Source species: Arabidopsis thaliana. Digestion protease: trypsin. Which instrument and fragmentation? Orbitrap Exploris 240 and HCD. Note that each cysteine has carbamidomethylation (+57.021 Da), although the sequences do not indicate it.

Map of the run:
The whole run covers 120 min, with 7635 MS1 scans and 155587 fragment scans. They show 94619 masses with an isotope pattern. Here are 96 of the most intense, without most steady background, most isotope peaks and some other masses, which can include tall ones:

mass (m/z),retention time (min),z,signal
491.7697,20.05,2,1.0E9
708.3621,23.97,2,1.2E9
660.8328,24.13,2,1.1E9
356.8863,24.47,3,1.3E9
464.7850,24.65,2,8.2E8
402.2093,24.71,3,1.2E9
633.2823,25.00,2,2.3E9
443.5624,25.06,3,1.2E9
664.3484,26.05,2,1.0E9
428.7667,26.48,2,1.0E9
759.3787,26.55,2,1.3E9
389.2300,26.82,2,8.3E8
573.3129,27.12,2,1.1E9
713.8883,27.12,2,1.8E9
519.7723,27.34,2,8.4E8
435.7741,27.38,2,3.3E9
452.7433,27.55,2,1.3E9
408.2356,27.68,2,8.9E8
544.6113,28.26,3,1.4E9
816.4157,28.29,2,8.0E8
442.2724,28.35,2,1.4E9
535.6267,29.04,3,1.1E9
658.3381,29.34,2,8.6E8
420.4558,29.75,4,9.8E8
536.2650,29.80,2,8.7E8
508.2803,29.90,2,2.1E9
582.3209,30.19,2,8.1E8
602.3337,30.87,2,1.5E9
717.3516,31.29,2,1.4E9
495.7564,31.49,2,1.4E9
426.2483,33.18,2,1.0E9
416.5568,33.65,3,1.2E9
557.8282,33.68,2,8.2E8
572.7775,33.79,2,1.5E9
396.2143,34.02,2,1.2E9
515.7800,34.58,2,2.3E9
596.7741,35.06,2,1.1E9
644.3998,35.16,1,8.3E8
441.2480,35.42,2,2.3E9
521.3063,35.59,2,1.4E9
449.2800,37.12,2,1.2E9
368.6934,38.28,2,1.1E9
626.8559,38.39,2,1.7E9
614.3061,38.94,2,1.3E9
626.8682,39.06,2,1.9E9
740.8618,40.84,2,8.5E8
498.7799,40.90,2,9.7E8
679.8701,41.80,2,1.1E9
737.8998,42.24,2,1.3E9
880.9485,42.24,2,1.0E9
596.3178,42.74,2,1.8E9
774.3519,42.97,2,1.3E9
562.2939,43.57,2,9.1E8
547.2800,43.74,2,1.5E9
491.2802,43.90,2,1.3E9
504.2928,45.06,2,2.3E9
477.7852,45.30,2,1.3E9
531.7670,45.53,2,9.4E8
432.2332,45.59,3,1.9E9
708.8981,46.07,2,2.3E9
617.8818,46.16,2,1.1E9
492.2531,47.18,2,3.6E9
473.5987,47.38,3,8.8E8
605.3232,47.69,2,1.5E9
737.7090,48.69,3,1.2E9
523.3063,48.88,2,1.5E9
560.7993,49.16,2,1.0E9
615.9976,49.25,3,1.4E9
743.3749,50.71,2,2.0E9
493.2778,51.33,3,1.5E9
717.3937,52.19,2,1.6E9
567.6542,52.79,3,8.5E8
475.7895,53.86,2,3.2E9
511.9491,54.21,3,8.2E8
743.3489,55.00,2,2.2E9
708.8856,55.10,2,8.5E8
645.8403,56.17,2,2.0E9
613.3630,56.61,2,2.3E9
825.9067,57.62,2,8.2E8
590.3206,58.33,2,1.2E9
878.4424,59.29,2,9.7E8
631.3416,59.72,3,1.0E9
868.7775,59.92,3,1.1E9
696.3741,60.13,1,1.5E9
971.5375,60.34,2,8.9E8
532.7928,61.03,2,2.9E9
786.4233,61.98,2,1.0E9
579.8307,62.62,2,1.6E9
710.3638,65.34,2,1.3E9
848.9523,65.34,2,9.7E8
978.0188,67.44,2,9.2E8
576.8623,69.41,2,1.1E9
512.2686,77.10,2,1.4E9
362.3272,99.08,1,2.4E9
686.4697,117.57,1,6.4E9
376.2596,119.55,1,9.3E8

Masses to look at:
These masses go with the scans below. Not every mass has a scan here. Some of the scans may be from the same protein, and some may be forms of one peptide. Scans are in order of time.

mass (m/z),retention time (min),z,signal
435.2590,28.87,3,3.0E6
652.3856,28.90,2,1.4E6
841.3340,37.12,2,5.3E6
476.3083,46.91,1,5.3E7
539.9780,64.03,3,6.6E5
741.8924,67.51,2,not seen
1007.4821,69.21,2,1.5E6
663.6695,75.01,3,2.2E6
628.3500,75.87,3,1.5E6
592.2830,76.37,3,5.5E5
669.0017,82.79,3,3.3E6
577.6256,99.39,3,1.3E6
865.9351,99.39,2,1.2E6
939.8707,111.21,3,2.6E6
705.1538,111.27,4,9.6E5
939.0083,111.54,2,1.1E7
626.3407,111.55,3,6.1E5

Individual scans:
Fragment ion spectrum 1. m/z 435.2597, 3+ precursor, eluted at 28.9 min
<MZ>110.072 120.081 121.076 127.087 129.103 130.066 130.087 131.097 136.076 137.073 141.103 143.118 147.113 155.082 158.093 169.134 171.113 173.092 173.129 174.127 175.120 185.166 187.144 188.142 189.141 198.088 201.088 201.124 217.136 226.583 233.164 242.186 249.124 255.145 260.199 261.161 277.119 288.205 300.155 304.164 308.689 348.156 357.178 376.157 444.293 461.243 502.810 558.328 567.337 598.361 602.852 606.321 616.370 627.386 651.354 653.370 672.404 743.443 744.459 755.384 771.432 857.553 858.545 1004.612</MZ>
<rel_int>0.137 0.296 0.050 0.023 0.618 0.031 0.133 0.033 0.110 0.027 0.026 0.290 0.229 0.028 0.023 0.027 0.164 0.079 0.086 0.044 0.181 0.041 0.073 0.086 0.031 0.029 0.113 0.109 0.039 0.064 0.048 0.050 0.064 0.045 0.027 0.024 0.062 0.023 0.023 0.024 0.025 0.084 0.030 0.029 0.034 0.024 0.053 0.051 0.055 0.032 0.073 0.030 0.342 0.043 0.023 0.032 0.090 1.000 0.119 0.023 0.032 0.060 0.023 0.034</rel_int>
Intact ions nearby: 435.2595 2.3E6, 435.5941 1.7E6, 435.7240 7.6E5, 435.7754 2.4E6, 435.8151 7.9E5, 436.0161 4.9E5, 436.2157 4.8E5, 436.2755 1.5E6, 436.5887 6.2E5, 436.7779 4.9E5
Peptide matches:
  VAEFLKPGTTIK (confidence 99%)
Fragment assignments: y1 147.113, y2 260.199, y6 616.370, y6²⁺ 308.689, y7 744.459, y8 857.553, y9 1004.612, y9²⁺ 502.810, y10²⁺ 567.337, y11²⁺ 602.852, b2 171.113, b3 300.155, y1-H2O 129.103, y1-NH3 130.087, y2-H2O 242.186, y6-H2O 598.361, y10-H2O²⁺ 558.328, a2 143.118, AEF internal 348.156, PGTT internal 357.178, AEFL internal 461.243, imm F 120.081

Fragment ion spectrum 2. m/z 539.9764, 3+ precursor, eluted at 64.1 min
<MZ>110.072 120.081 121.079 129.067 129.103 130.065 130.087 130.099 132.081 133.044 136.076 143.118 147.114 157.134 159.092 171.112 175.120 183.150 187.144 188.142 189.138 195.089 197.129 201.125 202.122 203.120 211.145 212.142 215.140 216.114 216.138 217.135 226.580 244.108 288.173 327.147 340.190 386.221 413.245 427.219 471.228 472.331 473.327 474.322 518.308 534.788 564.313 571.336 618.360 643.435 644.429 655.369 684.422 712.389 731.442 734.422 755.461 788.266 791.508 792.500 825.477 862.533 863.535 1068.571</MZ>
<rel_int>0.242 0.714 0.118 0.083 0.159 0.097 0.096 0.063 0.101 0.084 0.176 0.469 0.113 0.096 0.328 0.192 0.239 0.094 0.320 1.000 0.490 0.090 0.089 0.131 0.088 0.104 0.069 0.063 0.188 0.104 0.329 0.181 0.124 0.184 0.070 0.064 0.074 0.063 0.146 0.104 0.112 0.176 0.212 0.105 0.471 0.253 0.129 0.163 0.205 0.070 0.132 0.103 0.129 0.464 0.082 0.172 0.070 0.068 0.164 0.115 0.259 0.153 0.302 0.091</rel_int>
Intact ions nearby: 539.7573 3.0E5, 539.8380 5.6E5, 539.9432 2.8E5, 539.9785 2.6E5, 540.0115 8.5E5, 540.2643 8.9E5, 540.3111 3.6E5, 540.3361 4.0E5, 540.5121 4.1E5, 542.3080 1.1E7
Peptide matches:
  VRPAFLAEGLELFR (confidence 90%)
Fragment assignments: y1 175.120, y4 564.313, y6 734.422, b5 571.336, b6 684.422, b7 755.461, b2-NH3²⁺ 120.081

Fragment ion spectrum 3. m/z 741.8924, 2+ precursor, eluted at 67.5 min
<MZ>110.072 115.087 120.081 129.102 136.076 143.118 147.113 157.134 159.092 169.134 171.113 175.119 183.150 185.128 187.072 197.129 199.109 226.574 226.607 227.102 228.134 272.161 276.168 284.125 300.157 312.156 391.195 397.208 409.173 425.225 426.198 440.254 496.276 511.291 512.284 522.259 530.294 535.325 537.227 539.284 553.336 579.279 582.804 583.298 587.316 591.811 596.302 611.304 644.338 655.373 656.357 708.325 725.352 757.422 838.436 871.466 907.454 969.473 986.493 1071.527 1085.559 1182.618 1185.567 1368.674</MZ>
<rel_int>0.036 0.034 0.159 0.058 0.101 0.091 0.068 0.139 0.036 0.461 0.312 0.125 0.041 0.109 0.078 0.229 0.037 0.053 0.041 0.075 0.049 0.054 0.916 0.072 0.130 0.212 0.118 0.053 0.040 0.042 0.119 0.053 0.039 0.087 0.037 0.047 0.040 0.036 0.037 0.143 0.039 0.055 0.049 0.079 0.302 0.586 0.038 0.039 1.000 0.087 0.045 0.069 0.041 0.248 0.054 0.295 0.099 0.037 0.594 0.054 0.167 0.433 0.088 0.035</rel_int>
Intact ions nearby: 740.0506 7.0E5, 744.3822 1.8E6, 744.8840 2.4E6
Peptide matches:
  ALINSSEVMLFMK (confidence 90%)
Fragment assignments: y1 147.113, y3 425.225, y9 1071.527, y10 1185.567, b2 185.128, y1-H2O 129.102, a2 157.134, imm F 120.081

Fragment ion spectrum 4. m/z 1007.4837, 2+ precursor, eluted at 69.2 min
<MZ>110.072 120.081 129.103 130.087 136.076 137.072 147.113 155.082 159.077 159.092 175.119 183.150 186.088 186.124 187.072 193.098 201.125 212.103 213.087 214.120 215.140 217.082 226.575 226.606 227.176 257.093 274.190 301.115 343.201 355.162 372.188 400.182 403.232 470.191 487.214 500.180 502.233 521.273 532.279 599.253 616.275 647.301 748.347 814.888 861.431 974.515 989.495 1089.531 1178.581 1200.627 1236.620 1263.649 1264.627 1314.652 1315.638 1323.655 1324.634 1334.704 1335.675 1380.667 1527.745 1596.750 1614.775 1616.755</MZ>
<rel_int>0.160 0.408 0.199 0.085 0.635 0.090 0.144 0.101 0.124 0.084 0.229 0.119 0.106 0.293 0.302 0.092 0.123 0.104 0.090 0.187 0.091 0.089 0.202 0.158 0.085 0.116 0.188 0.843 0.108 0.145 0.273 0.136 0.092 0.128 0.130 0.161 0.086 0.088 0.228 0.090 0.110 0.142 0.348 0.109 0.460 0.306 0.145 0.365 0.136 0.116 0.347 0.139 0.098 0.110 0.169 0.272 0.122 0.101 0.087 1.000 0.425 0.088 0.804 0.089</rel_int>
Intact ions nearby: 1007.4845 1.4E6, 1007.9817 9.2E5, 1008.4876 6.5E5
Peptide matches:
  GENVSFGSFDILTDEEVR (confidence 99%)
Fragment assignments: y1 175.119, y2 274.190, y3 403.232, y4 532.279, y5 647.301, y6 748.347, y7 861.431, y8 974.515, y9 1089.531, y10 1236.620, y11 1323.655, y12 1380.667, y13 1527.745, y14 1614.775, b2 187.072, b3 301.115, b4 400.182, b5 487.214, y14-H2O 1596.750, b5-NH3 470.191, b6-H2O 616.275, a2 159.077, a4 372.188, NV-CO internal 186.124, NV internal 214.120, LT internal 215.140, TD internal 217.082, IL internal 227.176, imm F 120.081

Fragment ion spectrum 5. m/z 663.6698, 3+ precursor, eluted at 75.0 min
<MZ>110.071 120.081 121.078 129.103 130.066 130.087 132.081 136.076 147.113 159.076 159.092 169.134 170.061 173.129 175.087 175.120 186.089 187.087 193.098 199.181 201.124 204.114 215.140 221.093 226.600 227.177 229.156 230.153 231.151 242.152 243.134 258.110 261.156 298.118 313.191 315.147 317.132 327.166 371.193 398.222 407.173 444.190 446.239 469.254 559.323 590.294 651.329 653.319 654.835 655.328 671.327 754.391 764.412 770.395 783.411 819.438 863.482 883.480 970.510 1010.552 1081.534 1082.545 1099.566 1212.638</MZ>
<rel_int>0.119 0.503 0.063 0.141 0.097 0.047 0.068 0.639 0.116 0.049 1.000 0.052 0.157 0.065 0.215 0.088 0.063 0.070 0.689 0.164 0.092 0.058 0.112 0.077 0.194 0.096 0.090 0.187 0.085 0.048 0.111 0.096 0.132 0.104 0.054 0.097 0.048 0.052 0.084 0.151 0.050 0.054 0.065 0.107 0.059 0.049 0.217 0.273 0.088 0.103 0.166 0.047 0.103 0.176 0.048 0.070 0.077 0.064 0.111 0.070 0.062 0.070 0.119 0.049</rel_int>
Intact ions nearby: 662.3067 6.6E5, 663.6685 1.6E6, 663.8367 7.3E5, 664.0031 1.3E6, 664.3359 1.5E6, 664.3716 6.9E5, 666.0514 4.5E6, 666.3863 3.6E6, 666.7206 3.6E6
Peptide matches:
  GYWQELIESIVW[Oxidation]AHNK (confidence 75%)
Fragment assignments: y1 147.113, y2 261.156, y4 469.254, y5 671.327, y6 770.395, y7 883.480, y8 970.510, y10 1212.638, b2 221.093, b3 407.173, y1-H2O 129.103, y1-NH3 130.087, y13-NH3²⁺ 783.411, a2 193.098, SI-CO internal 173.129, LI-CO internal 199.181, SI internal 201.124, EL-CO internal 215.140, LI internal 227.177, EL internal 243.134, QE internal 258.110, WQ internal 315.147, QEL internal 371.193, WQE internal 444.190, imm H 110.071, imm Y 136.076, imm W 159.092

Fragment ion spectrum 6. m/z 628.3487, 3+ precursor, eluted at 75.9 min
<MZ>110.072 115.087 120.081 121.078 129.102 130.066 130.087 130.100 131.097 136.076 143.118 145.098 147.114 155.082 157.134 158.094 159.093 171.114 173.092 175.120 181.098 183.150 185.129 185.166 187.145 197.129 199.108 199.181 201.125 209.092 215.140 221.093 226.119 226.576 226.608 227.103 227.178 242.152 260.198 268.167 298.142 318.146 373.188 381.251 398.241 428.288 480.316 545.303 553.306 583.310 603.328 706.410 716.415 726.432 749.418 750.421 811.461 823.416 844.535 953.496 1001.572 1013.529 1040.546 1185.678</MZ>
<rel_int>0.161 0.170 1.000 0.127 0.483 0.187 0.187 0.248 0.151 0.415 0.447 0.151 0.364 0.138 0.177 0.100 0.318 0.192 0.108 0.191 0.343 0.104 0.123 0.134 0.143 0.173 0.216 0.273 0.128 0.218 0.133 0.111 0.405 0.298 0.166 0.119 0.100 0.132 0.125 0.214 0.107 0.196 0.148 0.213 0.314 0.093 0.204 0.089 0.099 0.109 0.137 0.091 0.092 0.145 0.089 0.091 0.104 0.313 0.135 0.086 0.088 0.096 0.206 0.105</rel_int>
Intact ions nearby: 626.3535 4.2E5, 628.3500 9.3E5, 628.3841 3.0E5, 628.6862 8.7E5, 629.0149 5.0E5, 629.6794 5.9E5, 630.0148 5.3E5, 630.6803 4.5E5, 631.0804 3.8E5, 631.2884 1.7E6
Peptide matches:
  EPPQFVALFQHMVVLK (confidence 90%)
Fragment assignments: y1 147.114, y2 260.198, y6 726.432, y8 1001.572, y10 1185.678, y12²⁺ 716.415, b2 227.103, y1-H2O 129.102, y1-NH3 130.087, b2-H2O 209.092, a2 199.108, PQF internal 373.188, imm H 110.072, imm F 120.081

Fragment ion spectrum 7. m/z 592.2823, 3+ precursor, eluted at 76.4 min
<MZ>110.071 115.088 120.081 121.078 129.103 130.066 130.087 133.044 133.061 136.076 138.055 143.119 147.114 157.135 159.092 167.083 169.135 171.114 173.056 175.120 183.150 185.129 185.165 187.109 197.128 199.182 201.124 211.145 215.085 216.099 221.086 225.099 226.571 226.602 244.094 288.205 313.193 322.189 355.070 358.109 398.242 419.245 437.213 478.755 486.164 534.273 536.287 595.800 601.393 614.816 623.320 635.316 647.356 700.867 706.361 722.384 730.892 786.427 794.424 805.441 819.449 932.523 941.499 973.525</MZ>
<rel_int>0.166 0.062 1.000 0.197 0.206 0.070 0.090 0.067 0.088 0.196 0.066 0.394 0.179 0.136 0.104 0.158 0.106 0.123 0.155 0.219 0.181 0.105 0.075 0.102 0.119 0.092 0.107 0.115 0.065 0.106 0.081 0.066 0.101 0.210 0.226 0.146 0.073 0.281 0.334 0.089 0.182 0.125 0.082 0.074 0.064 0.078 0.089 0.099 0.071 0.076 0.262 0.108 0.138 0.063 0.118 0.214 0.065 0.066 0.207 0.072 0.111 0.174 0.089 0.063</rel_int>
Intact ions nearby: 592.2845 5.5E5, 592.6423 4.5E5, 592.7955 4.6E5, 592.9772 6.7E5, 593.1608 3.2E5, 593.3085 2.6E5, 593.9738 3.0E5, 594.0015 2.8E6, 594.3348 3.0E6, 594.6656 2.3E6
Peptide matches:
  [Gln->pyro-Glu]-QMDQVFSHLATDFPR (confidence 99%)
Fragment assignments: y1 175.120, y3 419.245, y4 534.273, y5 635.316, y6 706.361, y7 819.449, y8²⁺ 478.755, y10²⁺ 595.800, b3 358.109, b4 486.164, y12-NH3²⁺ 700.867, a2 215.085, HLA internal 322.189, imm H 110.071, imm F 120.081
Probably co-isolated: DGAFFLMDLR [z=2] - b2 173.056, b3 244.094, y2 288.205, y5 647.356, y6 794.424, y7 941.499

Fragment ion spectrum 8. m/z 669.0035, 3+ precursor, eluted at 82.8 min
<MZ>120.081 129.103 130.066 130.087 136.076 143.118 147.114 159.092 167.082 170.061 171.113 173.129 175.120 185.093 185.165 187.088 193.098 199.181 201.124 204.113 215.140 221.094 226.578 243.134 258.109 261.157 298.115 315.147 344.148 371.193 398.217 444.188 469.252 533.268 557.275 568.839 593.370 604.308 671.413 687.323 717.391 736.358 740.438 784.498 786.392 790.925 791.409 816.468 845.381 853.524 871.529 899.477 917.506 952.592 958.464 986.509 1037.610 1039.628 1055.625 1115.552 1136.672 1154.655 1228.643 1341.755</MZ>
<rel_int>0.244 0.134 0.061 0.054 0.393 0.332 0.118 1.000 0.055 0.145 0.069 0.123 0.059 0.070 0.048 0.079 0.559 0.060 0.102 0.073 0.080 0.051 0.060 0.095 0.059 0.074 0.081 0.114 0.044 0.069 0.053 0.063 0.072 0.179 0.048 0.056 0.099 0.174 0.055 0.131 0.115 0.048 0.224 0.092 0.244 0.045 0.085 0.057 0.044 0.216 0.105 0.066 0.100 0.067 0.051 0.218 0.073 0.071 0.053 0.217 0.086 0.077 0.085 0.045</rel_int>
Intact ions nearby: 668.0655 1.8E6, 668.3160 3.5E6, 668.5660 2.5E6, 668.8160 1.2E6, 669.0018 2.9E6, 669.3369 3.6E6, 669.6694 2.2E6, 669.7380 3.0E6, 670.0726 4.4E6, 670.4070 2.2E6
Peptide matches:
  GYWQELIESIVW[Dioxidation]AHNK (confidence 90%)
Fragment assignments: y1 147.114, y2 261.157, y3 398.217, y4 469.252, y5 687.323, y6 786.392, y7 899.477, y8 986.509, y9 1115.552, y10 1228.643, b2 221.094, y1-H2O 129.103, y1-NH3 130.087, y13-NH3²⁺ 791.409, a2 193.098, SI-CO internal 173.129, SI internal 201.124, EL-CO internal 215.140, EL internal 243.134, QE internal 258.109, WQ internal 315.147, QEL internal 371.193, WQE internal 444.188, WQEL internal 557.275, imm Y 136.076, imm W 159.092

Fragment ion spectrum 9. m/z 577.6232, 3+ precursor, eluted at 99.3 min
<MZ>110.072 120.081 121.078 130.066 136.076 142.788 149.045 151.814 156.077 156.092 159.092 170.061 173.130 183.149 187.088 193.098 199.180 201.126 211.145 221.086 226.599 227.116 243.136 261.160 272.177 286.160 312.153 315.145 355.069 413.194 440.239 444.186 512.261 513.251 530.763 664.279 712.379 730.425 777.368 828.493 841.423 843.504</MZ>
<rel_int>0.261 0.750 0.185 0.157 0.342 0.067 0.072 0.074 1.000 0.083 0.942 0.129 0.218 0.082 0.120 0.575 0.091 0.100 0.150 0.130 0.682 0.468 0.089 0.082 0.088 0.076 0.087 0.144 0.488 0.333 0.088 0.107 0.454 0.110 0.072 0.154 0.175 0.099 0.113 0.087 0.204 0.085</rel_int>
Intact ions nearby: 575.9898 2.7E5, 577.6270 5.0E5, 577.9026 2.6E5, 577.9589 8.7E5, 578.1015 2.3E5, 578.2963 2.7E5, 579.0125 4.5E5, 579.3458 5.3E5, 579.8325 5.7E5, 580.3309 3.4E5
Against scan 8, the neutral mass is about 274.14 Da lighter. Moved by the same mass: that scan's y6 to 512.261 (y4 here), y8 to 712.379 (y6 here), y9 to 841.423 (y7 here).
Peptide matches:
  GYWQELIESIVWAH (confidence 99%)
Fragment assignments: y1 156.077, y2 227.116, y3 413.194, y4 512.261, y6 712.379, y7 841.423, b5 664.279, b6 777.368, a2 193.098, SI-CO internal 173.130, SI internal 201.126, EL internal 243.136, WQ internal 315.145, WQE internal 444.186, imm H 110.072, imm Y 136.076, imm W 159.092

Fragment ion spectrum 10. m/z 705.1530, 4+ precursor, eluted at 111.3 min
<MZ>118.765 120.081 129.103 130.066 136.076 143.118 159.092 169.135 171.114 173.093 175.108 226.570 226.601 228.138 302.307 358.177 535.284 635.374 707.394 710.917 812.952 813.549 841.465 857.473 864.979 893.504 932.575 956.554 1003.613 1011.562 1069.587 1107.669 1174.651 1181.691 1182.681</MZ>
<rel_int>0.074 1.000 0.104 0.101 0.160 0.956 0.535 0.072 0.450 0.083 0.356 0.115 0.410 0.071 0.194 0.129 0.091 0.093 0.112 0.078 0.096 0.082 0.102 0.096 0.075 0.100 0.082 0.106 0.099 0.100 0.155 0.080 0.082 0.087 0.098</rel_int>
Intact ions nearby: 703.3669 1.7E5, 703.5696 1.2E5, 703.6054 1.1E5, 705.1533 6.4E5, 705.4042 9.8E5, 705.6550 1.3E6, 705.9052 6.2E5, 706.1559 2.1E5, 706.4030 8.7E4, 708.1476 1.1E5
Peptide matches:
  AVGVTHYLLGGIATTWAFFLARIIAVG (confidence 60%)
Fragment assignments: y2 175.108, b2 171.114, b3 228.138, b8 841.465, b10 1011.562, b12 1181.691, a2 143.118, AT internal 173.093, imm F 120.081, imm Y 136.076, imm W 159.092

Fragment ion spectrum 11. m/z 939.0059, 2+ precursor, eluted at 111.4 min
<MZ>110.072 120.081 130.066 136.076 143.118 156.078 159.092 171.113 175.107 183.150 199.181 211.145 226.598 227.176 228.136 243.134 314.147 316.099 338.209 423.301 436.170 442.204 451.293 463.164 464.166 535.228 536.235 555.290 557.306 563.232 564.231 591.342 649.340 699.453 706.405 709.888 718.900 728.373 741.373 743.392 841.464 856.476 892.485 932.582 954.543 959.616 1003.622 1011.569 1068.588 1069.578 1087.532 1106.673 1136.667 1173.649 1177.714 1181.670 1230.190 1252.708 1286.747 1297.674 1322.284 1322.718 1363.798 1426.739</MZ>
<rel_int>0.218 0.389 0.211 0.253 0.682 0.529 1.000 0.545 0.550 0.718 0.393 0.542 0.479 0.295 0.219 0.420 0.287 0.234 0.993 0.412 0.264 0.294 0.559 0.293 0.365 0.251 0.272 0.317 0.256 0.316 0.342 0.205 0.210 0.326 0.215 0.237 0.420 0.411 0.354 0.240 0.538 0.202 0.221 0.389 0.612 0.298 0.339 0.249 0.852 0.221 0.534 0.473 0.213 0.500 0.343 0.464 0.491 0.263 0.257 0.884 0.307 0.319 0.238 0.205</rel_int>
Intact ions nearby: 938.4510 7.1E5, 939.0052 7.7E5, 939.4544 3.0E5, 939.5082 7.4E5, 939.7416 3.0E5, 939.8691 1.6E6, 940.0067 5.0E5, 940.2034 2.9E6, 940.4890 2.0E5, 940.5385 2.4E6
Peptide matches:
  AVGVTHYLLGGIATTWAF (confidence 99%)
Fragment assignments: b2 171.113, b3 228.136, b7 728.373, b8 841.464, b9 954.543, b10 1011.569, b11 1068.588, b12 1181.670, b12²⁺ 591.342, b13 1252.708, b17²⁺ 856.476, b15-H2O²⁺ 718.900, a2 143.118, imm H 110.072, imm F 120.081, imm Y 136.076, imm W 159.092

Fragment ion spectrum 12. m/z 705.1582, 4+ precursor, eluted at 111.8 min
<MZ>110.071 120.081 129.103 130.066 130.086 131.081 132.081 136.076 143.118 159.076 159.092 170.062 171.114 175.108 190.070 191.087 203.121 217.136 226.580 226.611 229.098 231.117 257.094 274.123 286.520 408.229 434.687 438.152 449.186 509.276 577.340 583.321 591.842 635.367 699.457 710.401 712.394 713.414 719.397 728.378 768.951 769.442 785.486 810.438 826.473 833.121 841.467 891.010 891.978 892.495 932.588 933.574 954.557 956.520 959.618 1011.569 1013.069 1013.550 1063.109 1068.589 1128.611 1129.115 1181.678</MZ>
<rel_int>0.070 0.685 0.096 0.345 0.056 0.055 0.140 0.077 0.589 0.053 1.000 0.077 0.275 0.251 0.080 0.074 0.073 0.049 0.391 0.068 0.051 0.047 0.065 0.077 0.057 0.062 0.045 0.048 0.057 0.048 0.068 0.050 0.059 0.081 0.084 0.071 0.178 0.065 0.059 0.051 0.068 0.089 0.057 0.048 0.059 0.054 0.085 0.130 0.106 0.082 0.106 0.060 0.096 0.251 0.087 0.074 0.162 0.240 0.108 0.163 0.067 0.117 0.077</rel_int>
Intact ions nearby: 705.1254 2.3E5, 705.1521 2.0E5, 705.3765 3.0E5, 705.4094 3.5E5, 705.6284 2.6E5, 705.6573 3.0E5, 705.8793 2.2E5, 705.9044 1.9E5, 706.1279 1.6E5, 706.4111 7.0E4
Compared with scan 11, the neutral mass is about 940.61 Da heavier. Recurring here: scan 11's b2, b7, b8, b9, b10, b11 and b12.
Peptide matches:
  AVGVTHYLLGGIATTWAFFLARIIAVG (confidence 90%)
Fragment assignments: y2 175.108, y7 699.457, y9 959.618, b2 171.114, b7 728.378, b8 841.467, b9 954.557, b10 1011.569, b11 1068.589, b12 1181.678, a2 143.118, FFL internal 408.229, imm H 110.071, imm F 120.081, imm Y 136.076, imm W 159.092

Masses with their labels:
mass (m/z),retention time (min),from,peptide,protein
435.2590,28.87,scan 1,VAEFLKPGTTIK,VLN3
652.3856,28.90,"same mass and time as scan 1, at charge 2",VAEFLKPGTTIK,VLN3
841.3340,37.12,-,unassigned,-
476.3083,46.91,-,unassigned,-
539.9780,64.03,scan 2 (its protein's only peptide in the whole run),VRPAFLAEGLELFR,F12P21.4 (rests on one peptide)
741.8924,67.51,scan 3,ALINSSEVMLFMK,GRXS17
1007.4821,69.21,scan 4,GENVSFGSFDILTDEEVR,GRXS17
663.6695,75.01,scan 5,GYWQELIESIVW[Oxidation]AHNK (uncertain),"psaA, if the peptide is right"
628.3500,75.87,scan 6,EPPQFVALFQHMVVLK,VLN3
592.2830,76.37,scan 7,[Gln->pyro-Glu]-QMDQVFSHLATDFPR,GRXS17
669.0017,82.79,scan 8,GYWQELIESIVW[Dioxidation]AHNK,psaA
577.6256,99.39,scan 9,GYWQELIESIVWAH,psaA
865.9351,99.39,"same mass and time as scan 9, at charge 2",GYWQELIESIVWAH,psaA
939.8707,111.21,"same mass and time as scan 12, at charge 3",AVGVTHYLLGGIATTWAFFLARIIAVG,psaA
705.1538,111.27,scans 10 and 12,AVGVTHYLLGGIATTWAFFLARIIAVG,psaA
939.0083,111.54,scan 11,AVGVTHYLLGGIATTWAF,psaA
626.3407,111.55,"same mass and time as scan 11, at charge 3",AVGVTHYLLGGIATTWAF,psaA

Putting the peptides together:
- Scans 1 and 6: 2 peptides of Villin-3 (VLN3, O81645). These scans cover residues 479-494 and 578-589 of its 965 residues.
- Scans 3, 4 and 7: 3 peptides of Monothiol glutaredoxin-S17 (GRXS17, Q9ZPH2). These scans cover residues 38-52, 396-408 and 428-445 of its 488 residues.
- Scans 8, 9, 11 and 12: 4 peptides of Photosystem I P700 chlorophyll a apoprotein A1 (psaA, P56766). These scans cover residues 690-705 and 724-750 of its 750 residues. Scans 5 and 10 may belong here too.